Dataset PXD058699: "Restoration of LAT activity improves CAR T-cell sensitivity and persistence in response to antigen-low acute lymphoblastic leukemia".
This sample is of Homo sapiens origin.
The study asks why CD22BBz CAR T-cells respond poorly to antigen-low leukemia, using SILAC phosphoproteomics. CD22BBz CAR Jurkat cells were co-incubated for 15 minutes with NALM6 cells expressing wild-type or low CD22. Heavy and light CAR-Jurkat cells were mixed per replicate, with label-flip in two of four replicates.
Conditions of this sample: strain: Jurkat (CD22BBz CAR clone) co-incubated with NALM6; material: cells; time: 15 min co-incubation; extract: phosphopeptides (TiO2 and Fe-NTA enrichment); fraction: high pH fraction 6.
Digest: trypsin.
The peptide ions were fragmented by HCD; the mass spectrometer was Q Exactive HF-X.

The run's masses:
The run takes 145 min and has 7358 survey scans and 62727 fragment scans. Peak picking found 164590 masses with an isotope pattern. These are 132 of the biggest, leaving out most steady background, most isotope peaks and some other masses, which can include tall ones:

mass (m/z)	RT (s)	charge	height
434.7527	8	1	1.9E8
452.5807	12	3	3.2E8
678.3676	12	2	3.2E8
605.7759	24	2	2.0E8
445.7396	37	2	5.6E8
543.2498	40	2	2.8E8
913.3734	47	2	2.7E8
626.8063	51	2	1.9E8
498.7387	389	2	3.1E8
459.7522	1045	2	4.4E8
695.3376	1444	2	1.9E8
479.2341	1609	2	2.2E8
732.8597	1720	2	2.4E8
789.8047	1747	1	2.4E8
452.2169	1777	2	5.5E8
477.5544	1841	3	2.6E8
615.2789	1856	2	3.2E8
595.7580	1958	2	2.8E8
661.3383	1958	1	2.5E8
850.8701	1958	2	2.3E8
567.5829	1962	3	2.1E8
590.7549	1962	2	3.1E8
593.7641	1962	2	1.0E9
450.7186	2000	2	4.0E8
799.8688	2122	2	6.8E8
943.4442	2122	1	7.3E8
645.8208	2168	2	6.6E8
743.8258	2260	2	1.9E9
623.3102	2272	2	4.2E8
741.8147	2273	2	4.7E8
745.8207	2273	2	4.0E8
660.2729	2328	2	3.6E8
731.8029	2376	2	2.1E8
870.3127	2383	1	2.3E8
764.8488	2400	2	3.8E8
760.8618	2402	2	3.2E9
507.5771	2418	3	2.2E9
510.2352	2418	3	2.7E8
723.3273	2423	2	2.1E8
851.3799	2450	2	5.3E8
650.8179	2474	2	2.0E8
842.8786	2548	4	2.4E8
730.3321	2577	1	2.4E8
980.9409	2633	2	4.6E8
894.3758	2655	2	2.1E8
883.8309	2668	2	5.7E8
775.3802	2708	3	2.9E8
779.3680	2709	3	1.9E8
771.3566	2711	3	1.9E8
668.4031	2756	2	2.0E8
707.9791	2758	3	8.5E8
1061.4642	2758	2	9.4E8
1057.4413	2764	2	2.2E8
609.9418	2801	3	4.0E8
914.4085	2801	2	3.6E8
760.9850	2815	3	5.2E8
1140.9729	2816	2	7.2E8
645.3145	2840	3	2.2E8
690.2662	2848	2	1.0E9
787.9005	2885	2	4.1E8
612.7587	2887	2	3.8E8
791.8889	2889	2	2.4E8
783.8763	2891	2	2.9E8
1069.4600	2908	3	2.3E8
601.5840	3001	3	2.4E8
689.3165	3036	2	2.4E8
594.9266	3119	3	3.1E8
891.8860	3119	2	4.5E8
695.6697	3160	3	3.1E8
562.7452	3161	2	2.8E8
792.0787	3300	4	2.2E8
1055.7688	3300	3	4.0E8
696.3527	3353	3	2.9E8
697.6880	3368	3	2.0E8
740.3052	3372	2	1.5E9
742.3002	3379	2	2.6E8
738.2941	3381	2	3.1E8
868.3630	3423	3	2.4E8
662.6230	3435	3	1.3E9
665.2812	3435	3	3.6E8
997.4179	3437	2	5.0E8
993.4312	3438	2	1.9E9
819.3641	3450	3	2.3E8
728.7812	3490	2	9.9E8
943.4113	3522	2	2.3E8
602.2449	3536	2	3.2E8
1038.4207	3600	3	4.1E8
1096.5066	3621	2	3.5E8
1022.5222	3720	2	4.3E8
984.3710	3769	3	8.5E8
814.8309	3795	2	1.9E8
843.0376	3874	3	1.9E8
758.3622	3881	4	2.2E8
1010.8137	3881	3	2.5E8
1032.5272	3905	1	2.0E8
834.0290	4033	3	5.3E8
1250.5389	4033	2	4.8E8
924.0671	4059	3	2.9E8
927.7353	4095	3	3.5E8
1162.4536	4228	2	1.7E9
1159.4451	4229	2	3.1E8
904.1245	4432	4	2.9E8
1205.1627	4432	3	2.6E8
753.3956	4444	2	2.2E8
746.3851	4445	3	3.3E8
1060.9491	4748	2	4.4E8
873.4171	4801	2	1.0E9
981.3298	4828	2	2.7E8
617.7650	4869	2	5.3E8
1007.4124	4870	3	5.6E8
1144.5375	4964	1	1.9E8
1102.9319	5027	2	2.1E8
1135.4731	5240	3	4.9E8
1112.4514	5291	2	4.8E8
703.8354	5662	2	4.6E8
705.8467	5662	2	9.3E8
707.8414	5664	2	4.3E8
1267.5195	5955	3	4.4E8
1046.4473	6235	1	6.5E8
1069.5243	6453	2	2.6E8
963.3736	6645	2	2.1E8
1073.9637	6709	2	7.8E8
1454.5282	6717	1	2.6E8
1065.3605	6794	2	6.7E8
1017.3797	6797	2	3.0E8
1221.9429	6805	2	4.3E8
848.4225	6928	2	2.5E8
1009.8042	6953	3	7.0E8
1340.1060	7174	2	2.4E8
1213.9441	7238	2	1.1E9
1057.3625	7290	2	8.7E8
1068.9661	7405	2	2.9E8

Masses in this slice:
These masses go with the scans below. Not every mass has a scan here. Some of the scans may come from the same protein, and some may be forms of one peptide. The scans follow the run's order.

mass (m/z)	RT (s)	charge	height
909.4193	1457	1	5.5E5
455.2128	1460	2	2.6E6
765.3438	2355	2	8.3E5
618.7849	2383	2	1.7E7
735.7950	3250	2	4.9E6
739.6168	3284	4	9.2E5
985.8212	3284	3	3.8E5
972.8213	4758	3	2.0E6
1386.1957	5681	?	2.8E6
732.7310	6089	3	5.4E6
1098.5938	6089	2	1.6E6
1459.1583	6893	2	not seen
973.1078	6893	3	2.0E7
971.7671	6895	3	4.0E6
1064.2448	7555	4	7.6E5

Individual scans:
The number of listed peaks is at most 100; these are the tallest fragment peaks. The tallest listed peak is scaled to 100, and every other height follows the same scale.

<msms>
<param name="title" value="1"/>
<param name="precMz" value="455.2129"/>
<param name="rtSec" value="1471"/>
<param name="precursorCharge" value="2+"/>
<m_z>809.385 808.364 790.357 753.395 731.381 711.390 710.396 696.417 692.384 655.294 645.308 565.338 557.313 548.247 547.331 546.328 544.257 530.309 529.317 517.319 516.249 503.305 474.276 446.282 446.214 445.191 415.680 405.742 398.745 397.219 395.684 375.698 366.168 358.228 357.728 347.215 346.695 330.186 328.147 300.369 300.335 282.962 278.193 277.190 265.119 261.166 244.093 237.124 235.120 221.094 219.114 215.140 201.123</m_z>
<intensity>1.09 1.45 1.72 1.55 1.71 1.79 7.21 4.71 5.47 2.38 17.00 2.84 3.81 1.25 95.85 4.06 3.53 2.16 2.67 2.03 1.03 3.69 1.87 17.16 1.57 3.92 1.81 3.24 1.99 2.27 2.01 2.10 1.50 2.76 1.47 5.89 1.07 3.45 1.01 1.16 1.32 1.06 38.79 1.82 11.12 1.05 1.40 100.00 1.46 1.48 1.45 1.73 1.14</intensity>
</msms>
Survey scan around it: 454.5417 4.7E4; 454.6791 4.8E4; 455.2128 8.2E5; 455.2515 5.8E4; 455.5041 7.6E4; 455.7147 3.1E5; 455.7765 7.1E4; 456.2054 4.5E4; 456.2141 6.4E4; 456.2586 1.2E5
Rank 1: TYTVS(ph)PR(+6)
Conf.: 0.99
Protein: G protein-regulated inducer of neurite outgrowth 1 (GPRIN1, Q7Z2K8)
Ions assigned: 278.193: y2; 445.191: y3; 544.257: y4; 645.308: y5; 808.364: y6; 265.119: b2; 366.168: b3; 261.166: y2-NH3; 347.215: y3-H3PO4; 446.282: y4-H3PO4; 547.331: y5-H3PO4; 710.396: y6-H3PO4; 790.357: y6-H2O; 395.684: y6-H2O²⁺; 237.124: a2; 201.123: internal TV

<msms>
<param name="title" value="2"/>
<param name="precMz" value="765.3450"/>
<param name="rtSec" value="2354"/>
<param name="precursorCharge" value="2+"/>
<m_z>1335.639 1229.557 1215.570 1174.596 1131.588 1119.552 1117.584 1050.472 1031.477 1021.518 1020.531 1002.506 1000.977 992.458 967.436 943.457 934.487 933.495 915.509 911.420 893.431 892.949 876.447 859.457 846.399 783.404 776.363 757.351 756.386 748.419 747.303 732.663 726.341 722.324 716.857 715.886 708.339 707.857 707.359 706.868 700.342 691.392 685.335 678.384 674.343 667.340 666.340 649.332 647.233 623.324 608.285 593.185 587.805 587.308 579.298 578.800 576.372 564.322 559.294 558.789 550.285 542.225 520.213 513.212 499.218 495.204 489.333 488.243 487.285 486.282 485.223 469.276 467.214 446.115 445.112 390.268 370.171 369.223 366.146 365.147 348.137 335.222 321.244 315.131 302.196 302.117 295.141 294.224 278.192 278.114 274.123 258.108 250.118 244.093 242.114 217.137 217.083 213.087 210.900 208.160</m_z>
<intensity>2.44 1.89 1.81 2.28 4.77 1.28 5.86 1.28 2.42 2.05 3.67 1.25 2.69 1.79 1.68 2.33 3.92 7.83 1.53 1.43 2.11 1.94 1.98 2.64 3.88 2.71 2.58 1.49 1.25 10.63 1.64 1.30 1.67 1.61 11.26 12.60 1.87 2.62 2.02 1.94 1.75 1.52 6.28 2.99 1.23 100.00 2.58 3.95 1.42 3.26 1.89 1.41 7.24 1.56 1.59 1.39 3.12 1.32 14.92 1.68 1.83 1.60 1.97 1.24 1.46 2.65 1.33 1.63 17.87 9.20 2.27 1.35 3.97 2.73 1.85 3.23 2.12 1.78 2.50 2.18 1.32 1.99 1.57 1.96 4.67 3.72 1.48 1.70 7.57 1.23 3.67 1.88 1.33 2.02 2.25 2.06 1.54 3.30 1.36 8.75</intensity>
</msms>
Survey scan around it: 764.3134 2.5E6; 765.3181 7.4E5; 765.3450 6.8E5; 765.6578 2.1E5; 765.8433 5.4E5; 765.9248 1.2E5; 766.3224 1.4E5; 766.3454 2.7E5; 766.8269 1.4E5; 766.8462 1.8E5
Rank 1: ADAGPSGQGDSVS(ph)IGK(+4)
Conf.: 0.98
Protein: G protein-regulated inducer of neurite outgrowth 1 (GPRIN1, Q7Z2K8)
Ions assigned: 208.160: y2; 321.244: y3; 488.243: y4; 587.308: y5; 674.343: y6; 846.399: y8; 1031.477: y10; 1215.570: y12; 608.285: y12²⁺; 258.108: b3; 315.131: b4; 499.218: b6; 390.268: y4-H3PO4; 489.333: y5-H3PO4; 576.372: y6-H3PO4; 691.392: y7-H3PO4; 748.419: y8-H3PO4; 933.495: y10-H3PO4; 1020.531: y11-H3PO4; 1117.584: y12-H3PO4; 559.294: y12-H3PO4²⁺; 1174.596: y13-H3PO4; 587.805: y13-H3PO4²⁺; 623.324: y14-H3PO4²⁺; 242.114: internal GPS; 244.093: internal DAG; 370.171: internal PSGQ; 542.225: internal PSGQGD

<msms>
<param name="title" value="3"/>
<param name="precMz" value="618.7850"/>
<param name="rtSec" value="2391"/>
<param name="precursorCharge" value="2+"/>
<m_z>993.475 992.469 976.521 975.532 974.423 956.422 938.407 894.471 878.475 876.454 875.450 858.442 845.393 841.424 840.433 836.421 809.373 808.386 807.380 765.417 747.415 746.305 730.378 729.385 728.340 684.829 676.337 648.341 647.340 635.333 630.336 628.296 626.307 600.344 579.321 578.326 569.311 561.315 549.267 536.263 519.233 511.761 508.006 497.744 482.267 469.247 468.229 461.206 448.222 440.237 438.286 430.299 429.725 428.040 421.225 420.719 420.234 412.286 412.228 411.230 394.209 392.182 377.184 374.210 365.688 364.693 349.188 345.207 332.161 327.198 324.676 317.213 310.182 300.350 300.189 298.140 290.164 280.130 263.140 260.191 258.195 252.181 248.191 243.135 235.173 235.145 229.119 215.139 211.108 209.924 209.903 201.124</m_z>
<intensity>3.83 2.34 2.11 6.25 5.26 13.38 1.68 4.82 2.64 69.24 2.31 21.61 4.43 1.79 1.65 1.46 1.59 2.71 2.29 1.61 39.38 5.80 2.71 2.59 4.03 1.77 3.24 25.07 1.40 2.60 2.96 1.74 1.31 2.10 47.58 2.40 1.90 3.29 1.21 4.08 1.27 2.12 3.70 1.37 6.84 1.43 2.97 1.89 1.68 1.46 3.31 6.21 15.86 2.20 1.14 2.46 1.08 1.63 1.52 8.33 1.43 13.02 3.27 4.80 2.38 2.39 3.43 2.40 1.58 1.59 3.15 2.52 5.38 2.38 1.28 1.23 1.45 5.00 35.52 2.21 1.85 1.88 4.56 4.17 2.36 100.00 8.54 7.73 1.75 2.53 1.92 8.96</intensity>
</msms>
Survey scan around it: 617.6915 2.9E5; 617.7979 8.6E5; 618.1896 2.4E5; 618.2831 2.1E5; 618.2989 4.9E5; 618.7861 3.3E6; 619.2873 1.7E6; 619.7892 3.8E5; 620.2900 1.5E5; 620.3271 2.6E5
Rank 1: YVEVS(ph)PATER(+6)
Conf.: 0.99
Protein: RNA-binding protein 12 (RBM12, Q9NTZ6)
Ions assigned: 310.182: y2; 411.230: y3; 482.267: y4; 579.321: y5; 290.164: y5²⁺; 845.393: y7; 974.423: y8; 263.140: b2; 392.182: b3; 561.315: y5-H2O; 648.341: y6-H3PO4; 324.676: y6-H3PO4²⁺; 747.415: y7-H3PO4; 374.210: y7-H3PO4²⁺; 876.454: y8-H3PO4; 956.422: y8-H2O; 235.145: a2; 201.124: internal VE-CO; 211.108: internal VE-H2O; 229.119: internal VE

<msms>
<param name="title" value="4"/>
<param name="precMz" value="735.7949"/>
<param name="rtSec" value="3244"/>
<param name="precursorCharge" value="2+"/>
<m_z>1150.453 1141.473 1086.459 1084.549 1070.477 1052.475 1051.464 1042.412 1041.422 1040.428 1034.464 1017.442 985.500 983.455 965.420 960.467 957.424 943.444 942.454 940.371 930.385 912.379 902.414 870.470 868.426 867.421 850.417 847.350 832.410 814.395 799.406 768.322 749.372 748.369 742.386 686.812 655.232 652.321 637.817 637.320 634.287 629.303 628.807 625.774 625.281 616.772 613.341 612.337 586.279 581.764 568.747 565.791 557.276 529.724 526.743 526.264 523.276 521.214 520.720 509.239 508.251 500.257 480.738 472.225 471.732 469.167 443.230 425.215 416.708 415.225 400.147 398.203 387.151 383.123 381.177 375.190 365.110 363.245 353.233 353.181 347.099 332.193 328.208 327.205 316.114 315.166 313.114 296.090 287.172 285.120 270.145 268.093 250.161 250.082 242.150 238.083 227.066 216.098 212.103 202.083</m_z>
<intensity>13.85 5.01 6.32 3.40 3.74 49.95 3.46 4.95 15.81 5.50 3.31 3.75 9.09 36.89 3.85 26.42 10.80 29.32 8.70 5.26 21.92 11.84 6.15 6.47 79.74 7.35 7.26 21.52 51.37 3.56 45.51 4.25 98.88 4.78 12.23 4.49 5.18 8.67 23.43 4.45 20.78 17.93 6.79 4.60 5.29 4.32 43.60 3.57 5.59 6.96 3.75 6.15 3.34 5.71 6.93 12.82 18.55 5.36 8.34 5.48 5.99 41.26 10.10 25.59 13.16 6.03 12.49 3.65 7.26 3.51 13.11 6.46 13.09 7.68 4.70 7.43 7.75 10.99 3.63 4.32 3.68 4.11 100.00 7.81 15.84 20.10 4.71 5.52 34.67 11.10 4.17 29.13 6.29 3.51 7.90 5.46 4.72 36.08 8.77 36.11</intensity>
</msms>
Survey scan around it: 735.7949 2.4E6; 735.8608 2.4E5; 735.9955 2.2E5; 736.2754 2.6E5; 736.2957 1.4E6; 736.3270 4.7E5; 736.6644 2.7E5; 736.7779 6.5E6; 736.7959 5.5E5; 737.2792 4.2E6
Rank 1: SGGLQT(ph)PEC(cam)LS(ph)R(+6)
Conf.: 0.99
Protein: Forkhead box protein K1 (FOXK1, P85037)
Ions assigned: 847.350: y6; 202.083: b3; 315.166: b4; 443.230: b5; 250.161: y2-H3PO4; 363.245: y3-H3PO4; 523.276: y4-H3PO4; 652.321: y5-H3PO4; 749.372: y6-H3PO4; 375.190: y6-H3PO4²⁺; 930.385: y7-H3PO4; 529.724: y8-H3PO4²⁺; 425.215: b5-H2O; 526.264: b6-H3PO4; 912.379: b9-H3PO4; 287.172: a4; 686.812: p-H3PO4²⁺

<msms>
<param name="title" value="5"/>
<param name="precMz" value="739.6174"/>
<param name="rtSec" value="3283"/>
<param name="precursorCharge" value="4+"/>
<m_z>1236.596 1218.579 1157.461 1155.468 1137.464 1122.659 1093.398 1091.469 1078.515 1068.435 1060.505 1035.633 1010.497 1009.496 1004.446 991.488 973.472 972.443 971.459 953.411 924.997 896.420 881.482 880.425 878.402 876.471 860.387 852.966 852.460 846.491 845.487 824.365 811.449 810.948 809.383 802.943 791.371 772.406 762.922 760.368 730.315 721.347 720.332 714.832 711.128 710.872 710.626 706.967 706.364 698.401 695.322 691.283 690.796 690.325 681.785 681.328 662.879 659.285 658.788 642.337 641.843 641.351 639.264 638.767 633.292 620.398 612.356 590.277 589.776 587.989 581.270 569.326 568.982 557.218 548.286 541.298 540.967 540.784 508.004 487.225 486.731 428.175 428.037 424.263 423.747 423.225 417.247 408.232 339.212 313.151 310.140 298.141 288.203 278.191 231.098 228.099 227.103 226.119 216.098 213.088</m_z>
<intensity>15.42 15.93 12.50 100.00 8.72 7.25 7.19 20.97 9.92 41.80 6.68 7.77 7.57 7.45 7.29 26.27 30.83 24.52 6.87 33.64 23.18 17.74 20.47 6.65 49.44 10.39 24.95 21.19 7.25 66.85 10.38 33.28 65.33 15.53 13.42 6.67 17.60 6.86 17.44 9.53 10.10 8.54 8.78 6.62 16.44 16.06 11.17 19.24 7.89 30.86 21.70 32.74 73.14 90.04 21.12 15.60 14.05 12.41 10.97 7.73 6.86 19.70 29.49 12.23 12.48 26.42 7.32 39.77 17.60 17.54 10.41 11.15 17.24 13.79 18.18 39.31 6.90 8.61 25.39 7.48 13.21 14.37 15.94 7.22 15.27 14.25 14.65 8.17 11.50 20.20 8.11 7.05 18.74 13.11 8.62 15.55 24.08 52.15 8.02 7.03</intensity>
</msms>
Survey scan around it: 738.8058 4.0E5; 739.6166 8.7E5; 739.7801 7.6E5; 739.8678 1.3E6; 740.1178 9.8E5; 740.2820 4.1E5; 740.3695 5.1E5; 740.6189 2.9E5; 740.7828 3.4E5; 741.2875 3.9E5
Rank 1: ETLEAHGASISGT(ph)PEATTSGK(+4)PEPVSSVK(+4)
Conf.: 0.98
Protein: G protein-regulated inducer of neurite outgrowth 1 (GPRIN1, Q7Z2K8)
Ions assigned: 424.263: y4; 620.398: y6; 846.491: y8; 423.747: y8²⁺; 1035.633: y10; 1122.659: y11; 612.356: y12²⁺; 662.879: y13²⁺; 698.401: y14²⁺; 762.922: y15²⁺; 811.449: y16²⁺; 541.298: y16³⁺; 231.098: b2; 681.328: b6; 809.383: b8; 896.420: b9; 1009.496: b10; 802.943: y16-NH3²⁺; 852.966: y17-H3PO4²⁺; 881.482: y18-H3PO4²⁺; 924.997: y19-H3PO4²⁺; 213.088: b2-H2O; 720.332: b7-H2O; 791.371: b8-H2O; 878.402: b9-H2O; 991.488: b10-H2O; 1078.515: b11-H2O; 1236.596: b13-H3PO4; 658.788: b13-H2O²⁺; 216.098: internal GAS; 298.141: internal PEA; 423.225: internal PEPV; 659.285: b13-H2O²⁺ isotope; 1010.497: b10 isotope

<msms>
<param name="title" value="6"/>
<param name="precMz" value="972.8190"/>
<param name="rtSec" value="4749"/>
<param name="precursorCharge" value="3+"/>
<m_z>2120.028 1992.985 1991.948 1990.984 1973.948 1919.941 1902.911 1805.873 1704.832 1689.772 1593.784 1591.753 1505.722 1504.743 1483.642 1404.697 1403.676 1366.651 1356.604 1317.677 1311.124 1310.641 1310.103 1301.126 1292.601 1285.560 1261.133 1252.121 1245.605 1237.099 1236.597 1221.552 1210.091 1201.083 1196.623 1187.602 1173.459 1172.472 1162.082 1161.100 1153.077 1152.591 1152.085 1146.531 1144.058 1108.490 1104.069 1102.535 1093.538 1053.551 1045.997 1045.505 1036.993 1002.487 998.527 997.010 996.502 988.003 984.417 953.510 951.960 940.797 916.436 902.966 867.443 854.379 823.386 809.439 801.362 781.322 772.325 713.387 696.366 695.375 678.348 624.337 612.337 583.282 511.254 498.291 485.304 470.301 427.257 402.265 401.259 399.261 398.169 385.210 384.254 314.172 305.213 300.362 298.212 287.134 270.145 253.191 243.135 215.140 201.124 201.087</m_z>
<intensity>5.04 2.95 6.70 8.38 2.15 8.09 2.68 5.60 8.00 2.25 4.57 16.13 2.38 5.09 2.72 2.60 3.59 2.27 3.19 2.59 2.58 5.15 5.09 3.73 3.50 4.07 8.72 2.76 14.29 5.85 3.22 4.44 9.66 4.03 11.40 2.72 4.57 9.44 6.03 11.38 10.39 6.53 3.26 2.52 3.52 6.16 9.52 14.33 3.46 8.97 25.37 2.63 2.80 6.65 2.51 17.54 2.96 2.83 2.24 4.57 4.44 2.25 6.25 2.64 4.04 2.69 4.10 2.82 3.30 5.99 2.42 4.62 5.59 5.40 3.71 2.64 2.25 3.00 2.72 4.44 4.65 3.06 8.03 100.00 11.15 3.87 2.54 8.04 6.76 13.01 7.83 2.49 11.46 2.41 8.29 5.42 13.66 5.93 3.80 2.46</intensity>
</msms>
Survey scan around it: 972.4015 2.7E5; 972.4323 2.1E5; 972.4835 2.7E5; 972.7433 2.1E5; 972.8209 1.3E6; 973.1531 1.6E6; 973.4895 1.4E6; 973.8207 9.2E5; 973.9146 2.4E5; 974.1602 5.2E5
Rank 1: LALEANTISTASVR(+6)PAQEEQSMT(ph)PPGK(+4)
Conf.: 0.95
Protein: Protein cramped-like (CRAMP1, Q96RY5)
Ions assigned: 305.213: y3; 402.265: y4; 583.282: y5; 801.362: y7; 1483.642: y13; 823.386: y14²⁺; 916.436: y16²⁺; 1902.911: y17; 951.960: y17²⁺; 1002.487: y18²⁺; 1045.997: y19²⁺; 1102.535: y20²⁺; 1153.077: y21²⁺; 1210.091: y22²⁺; 1245.605: y23²⁺; 1310.103: y24²⁺; 1366.651: y25²⁺; 298.212: b3; 427.257: b4; 498.291: b5; 612.337: b6; 713.387: b7; 384.254: y4-H2O; 485.304: y5-H3PO4; 867.443: y16-H3PO4²⁺; 902.966: y17-H3PO4²⁺; 1992.985: y19-H3PO4; 997.010: y19-H3PO4²⁺; 1036.993: y19-H2O²⁺; 1053.551: y20-H3PO4²⁺; 1104.069: y21-H3PO4²⁺; 1144.058: y21-H2O²⁺; 1161.100: y22-H3PO4²⁺; 1201.083: y22-H2O²⁺; 1196.623: y23-H3PO4²⁺; 1236.597: y23-H2O²⁺; 1237.099: y23-NH3²⁺; 1261.133: y24-H3PO4²⁺; 1301.126: y24-H2O²⁺; 1317.677: y25-H3PO4²⁺; 695.375: b7-H2O; 696.366: b7-NH3; 809.439: b8-NH3; 1093.538: b21-NH3²⁺; 399.261: a4; 470.301: a5; 201.087: internal EA; 201.124: internal IS; 215.140: internal TI; 243.135: internal LE; 287.134: internal ANT; 314.172: internal ALE; 385.210: internal ALEA

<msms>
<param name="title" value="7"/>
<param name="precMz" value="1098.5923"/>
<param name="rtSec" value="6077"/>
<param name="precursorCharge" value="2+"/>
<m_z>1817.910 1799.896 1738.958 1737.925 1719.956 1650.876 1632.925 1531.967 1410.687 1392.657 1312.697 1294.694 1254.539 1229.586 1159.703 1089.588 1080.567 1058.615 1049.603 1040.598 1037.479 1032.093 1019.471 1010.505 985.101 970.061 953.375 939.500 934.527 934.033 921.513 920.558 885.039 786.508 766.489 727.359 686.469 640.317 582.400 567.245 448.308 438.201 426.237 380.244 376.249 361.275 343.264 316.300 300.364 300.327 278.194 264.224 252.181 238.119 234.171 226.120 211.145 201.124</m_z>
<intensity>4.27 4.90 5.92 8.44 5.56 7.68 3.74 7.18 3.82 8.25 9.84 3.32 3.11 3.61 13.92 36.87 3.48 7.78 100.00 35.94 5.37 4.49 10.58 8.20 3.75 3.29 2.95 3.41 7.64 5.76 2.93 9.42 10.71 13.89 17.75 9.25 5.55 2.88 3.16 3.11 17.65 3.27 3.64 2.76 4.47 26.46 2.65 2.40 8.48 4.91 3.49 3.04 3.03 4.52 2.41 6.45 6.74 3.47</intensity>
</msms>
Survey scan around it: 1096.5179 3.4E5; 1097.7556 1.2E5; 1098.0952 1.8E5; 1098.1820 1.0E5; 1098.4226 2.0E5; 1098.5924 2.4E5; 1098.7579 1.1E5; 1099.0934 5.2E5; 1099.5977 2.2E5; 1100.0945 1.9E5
Rank 1: EEAPAS(ph)PLR(+6)PLYPQISPLK(+4)
Conf.: 0.90
Protein: Forkhead box protein K1 (FOXK1, P85037)
Ions assigned: 264.224: y2; 361.275: y3; 448.308: y4; 786.508: y7; 1159.703: y10; 1531.967: y13; 766.489: y13²⁺; 934.033: y16²⁺; 1037.479: b9; 1410.687: b12; 343.264: y3-H2O; 885.039: y16-H3PO4²⁺; 920.558: y17-H3PO4²⁺; 567.245: b6-H3PO4; 939.500: b9-H3PO4; 1019.471: b9-H2O; 1312.697: b12-H3PO4; 1392.657: b12-H2O; 1737.925: b16-H3PO4; 1817.910: b16-H2O; 1049.603: p-H3PO4²⁺; 1089.588: p-H2O²⁺; 201.124: internal IS; 211.145: internal PL; 226.120: internal PQ; 426.237: internal PQIS; 934.527: y16²⁺ isotope

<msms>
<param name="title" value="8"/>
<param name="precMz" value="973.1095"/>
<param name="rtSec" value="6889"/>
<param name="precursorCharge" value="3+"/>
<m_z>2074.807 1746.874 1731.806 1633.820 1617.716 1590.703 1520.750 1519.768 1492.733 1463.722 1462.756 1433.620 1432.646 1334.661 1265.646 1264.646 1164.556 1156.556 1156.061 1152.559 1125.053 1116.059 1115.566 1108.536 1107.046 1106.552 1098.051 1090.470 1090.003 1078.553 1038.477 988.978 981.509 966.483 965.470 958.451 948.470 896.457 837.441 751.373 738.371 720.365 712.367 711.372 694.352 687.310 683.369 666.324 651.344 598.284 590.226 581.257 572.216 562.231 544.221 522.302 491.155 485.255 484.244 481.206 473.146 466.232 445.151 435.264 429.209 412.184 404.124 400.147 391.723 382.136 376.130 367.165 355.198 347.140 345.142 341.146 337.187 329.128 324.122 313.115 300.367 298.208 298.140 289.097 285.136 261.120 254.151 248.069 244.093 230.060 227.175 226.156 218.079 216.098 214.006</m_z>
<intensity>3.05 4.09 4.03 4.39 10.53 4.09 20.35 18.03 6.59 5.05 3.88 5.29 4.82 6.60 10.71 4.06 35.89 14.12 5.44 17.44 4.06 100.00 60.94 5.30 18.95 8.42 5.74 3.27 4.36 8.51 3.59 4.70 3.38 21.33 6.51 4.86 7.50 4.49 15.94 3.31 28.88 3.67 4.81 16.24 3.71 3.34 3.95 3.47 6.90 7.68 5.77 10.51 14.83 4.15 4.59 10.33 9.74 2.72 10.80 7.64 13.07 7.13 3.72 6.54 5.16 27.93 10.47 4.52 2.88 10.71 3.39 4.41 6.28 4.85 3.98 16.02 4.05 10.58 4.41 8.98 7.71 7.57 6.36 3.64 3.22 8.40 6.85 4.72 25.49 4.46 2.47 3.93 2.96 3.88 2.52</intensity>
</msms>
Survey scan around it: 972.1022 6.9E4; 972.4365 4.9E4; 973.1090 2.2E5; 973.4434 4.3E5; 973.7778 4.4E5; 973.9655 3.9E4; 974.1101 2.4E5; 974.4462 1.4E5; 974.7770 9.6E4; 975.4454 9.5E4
Rank 1: DGAC(cam)SVPGVTENLGQS(ph)LWEVSESHFK(+4)
Conf.: 0.99
Protein: Pannexin-1 (PANX1, Q96RD7)
Ions assigned: 298.208: y2; 435.264: y3; 522.302: y4; 651.344: y5; 738.371: y6; 837.441: y7; 966.483: y8; 1152.559: y9; 1265.646: y10; 1432.646: y11; 1617.716: y13; 1164.556: y20²⁺; 244.093: b3; 404.124: b4; 491.155: b5; 590.226: b6; 720.365: y6-H2O; 948.470: y8-H2O; 1334.661: y11-H3PO4; 1519.768: y13-H3PO4; 1746.874: y15-H3PO4; 988.978: y17-H3PO4²⁺; 1115.566: y20-H3PO4²⁺; 473.146: b5-H2O; 572.216: b6-H2O; 216.098: a3; 376.130: a4; 562.231: a6; 230.060: internal C(cam)S-H2O; 248.069: internal C(cam)S; 254.151: internal VPG; 285.136: internal HF; 289.097: internal GAC(cam); 329.128: internal C(cam)SV-H2O; 345.142: internal TEN; 347.140: internal C(cam)SV; 355.198: internal PGVT; 484.244: internal PGVTE; 598.284: internal PGVTEN; 1116.059: y20-H3PO4²⁺ isotope

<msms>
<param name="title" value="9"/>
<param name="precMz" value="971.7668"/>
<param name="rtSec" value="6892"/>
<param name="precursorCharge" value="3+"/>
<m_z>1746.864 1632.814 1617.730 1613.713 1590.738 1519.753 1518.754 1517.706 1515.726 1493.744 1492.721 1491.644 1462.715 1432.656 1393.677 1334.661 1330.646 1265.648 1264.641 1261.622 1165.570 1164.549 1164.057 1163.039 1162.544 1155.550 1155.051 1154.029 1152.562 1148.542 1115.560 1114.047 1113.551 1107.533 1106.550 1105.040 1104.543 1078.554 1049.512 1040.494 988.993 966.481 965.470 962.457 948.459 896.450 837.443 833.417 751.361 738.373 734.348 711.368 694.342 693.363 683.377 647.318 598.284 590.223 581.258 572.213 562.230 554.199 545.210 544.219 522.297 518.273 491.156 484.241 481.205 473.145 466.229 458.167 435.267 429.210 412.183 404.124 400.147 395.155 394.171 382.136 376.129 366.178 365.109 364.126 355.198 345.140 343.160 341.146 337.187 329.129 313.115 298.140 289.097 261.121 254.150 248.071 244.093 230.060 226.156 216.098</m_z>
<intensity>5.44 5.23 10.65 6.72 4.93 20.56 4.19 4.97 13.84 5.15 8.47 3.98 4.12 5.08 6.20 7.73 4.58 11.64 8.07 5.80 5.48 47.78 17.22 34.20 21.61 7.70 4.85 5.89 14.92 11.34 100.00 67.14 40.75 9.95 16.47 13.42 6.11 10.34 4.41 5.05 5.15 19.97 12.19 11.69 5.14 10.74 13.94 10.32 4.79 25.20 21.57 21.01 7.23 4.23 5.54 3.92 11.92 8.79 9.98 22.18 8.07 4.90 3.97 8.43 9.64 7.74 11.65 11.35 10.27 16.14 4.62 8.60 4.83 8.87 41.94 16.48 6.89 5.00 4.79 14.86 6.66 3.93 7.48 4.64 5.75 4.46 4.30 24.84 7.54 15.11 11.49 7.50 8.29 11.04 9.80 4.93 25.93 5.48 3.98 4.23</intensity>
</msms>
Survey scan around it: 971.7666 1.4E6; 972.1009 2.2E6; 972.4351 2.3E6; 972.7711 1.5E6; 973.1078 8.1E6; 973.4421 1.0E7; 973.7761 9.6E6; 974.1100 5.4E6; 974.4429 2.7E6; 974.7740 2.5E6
Compared with scan 8, the neutral mass is about 4.03 Da lighter. Shared peaks include scan 8's b3, b4, b5 and b6. Moved by the same mass: scan 8's y4 to 518.273, y5 to 647.318, y6 to 734.348, y7 to 833.417, y8 to 962.457.
Rank 1: DGAC(cam)SVPGVTENLGQS(ph)LWEVSESHFK
Conf.: 0.99
Protein: Pannexin-1 (PANX1, Q96RD7)
Ions assigned: 518.273: y4; 647.318: y5; 734.348: y6; 833.417: y7; 962.457: y8; 1148.542: y9; 1261.622: y10; 1613.713: y13; 1162.544: y20²⁺; 244.093: b3; 404.124: b4; 491.156: b5; 590.223: b6; 1330.646: y11-H3PO4; 1515.726: y13-H3PO4; 1113.551: y20-H3PO4²⁺; 1154.029: y20-NH3²⁺; 473.145: b5-H2O; 572.213: b6-H2O; 216.098: a3; 376.129: a4; 562.230: a6; 254.150: internal VPG; 289.097: internal GAC(cam); 345.140: internal TEN; 355.198: internal PGVT; 484.241: internal PGVTE; 598.284: internal PGVTEN; 1114.047: y20-H3PO4²⁺ isotope; 1163.039: y20²⁺ isotope

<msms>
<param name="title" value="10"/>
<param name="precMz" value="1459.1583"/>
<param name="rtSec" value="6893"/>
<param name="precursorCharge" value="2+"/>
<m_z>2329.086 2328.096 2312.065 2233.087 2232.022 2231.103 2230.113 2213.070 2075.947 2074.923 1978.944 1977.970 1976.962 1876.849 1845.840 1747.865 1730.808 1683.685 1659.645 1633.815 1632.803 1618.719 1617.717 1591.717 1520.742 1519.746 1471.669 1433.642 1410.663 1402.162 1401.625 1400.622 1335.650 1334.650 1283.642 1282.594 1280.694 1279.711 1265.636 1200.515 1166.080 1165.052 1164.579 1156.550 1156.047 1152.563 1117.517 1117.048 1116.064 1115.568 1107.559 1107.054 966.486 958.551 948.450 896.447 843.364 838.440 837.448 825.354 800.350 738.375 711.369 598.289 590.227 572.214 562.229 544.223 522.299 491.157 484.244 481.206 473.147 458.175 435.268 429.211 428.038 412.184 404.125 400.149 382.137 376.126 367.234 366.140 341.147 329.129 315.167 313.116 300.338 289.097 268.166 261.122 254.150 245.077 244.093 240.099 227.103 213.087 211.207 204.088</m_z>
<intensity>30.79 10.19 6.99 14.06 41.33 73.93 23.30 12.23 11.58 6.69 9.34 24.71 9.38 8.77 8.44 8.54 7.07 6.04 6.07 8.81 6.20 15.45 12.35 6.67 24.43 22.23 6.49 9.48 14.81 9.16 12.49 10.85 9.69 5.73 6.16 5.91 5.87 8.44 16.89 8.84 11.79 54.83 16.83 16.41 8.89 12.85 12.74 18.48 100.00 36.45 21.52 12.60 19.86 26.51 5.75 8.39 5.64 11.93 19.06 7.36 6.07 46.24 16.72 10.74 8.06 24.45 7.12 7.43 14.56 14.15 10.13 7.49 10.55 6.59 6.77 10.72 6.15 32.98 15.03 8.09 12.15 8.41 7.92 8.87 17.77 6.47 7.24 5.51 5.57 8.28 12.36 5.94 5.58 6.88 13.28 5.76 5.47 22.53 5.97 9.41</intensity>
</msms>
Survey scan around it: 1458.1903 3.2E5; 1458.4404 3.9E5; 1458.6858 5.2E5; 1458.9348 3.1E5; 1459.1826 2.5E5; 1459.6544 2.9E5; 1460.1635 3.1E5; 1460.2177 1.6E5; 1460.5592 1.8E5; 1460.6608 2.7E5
Same neutral mass as scan 8, in a different charge state and at about the same time. The peaks in common include that scan's y3, y4, y6, y7, y8, y9, y10 and y13.
Rank 1: DGAC(cam)SVPGVTENLGQS(ph)LWEVSESHFK(+4)
Conf.: 0.95
Protein: Pannexin-1 (PANX1, Q96RD7)
Ions assigned: 435.268: y3; 522.299: y4; 738.375: y6; 837.448: y7; 966.486: y8; 1152.563: y9; 1265.636: y10; 1617.717: y13; 1730.808: y14; 2074.923: y17; 2328.096: y20; 1401.625: y25²⁺; 244.093: b3; 404.125: b4; 491.157: b5; 590.227: b6; 843.364: b9; 1334.650: y11-H3PO4; 1519.746: y13-H3PO4; 800.350: y13-H2O²⁺; 1976.962: y17-H3PO4; 2230.113: y20-H3PO4; 1115.568: y20-H3PO4²⁺; 1156.047: y20-NH3²⁺; 473.147: b5-H2O; 572.214: b6-H2O; 825.354: b9-H2O; 1282.594: b13-H2O; 562.229: a6; 254.150: internal VPG; 289.097: internal GAC(cam); 429.211: internal LWE; 484.244: internal PGVTE; 598.289: internal PGVTEN; 1156.550: y20-NH3²⁺ isotope; 1520.742: y13-H3PO4 isotope; 1618.719: y13 isotope

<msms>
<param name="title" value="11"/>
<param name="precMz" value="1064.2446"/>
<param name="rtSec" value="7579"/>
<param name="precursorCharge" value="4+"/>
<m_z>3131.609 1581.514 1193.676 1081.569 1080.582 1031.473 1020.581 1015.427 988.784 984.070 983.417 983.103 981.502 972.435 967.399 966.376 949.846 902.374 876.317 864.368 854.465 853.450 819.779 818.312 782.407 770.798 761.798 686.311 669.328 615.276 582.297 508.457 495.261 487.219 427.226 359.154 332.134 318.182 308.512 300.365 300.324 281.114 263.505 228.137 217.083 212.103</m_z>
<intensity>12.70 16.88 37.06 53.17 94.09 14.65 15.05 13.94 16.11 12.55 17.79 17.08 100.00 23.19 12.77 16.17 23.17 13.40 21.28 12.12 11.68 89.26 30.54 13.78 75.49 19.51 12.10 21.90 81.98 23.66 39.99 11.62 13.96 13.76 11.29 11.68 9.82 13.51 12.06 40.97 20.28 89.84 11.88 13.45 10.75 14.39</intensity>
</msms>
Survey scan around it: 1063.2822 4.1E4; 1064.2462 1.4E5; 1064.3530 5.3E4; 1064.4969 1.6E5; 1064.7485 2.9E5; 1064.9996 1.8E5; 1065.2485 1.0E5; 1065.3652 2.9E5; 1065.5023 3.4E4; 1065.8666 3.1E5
Rank 1: AASEQQADTSGGDS(ph)PK(+4)DES(ph)K(+4)PPFSYAQLIVQAISSAQDR(+6)
Conf.: 0.20
Could also be: AASEQQADTSGGDS(ph)PK(+4)DESK(+4)PPFS(ph)YAQLIVQAISSAQDR(+6) (0.20); AASEQQADTS(ph)GGDS(ph)PK(+4)DESK(+4)PPFSYAQLIVQAISSAQDR(+6) (0.15); AASEQQADTSGGDSPK(+4)DES(ph)K(+4)PPFS(ph)YAQLIVQAISSAQDR(+6) (0.05)
Protein: Forkhead box protein K1 (FOXK1, P85037), if the peptide is right
Ions assigned for the leading candidate: 495.261: y4; 582.297: y5; 669.328: y6; 782.407: y7; 853.450: y8; 427.226: y8²⁺; 981.502: y9; 1080.582: y10; 1193.676: y11; 359.154: b4; 487.219: b5; 615.276: b6; 686.311: b7; 902.374: b9; 983.417: b27³⁺; 212.103: b3-H2O; 217.083: internal SE; 228.137: internal VQ

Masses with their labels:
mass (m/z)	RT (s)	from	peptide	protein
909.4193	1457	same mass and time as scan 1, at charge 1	TYTVS(ph)PR(+6)	GPRIN1
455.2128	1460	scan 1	TYTVS(ph)PR(+6)	GPRIN1
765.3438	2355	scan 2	ADAGPSGQGDSVS(ph)IGK(+4)	GPRIN1
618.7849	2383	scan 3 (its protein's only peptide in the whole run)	YVEVS(ph)PATER(+6)	RBM12 (rests on one peptide)
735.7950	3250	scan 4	SGGLQT(ph)PEC(cam)LS(ph)R(+6)	FOXK1
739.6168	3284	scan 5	ETLEAHGASISGT(ph)PEATTSGK(+4)PEPVSSVK(+4)	GPRIN1
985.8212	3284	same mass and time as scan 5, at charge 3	ETLEAHGASISGT(ph)PEATTSGK(+4)PEPVSSVK(+4)	GPRIN1
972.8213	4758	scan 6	LALEANTISTASVR(+6)PAQEEQSMT(ph)PPGK(+4)	CRAMP1
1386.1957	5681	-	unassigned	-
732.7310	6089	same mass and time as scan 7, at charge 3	EEAPAS(ph)PLR(+6)PLYPQISPLK(+4)	FOXK1
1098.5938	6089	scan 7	EEAPAS(ph)PLR(+6)PLYPQISPLK(+4)	FOXK1
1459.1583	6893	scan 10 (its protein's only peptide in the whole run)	DGAC(cam)SVPGVTENLGQS(ph)LWEVSESHFK(+4)	PANX1 (rests on one peptide)
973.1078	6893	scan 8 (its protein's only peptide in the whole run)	DGAC(cam)SVPGVTENLGQS(ph)LWEVSESHFK(+4)	PANX1 (rests on one peptide)
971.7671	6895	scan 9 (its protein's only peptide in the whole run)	DGAC(cam)SVPGVTENLGQS(ph)LWEVSESHFK	PANX1 (rests on one peptide)
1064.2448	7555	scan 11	AASEQQADTSGGDS(ph)PK(+4)DES(ph)K(+4)PPFSYAQLIVQAISSAQDR(+6) (only a guess)	FOXK1, if the peptide is right

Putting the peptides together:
- Scans 1, 2 and 5: 3 peptides of G protein-regulated inducer of neurite outgrowth 1 (GPRIN1, Q7Z2K8). These scans cover residues 108-136, 225-231 and 559-574 of its 1008 residues.
- Scans 4 and 7: 2 peptides of Forkhead box protein K1 (FOXK1, P85037). These scans cover residues 208-226 and 431-442 of its 733 residues. Scan 11 may belong here too.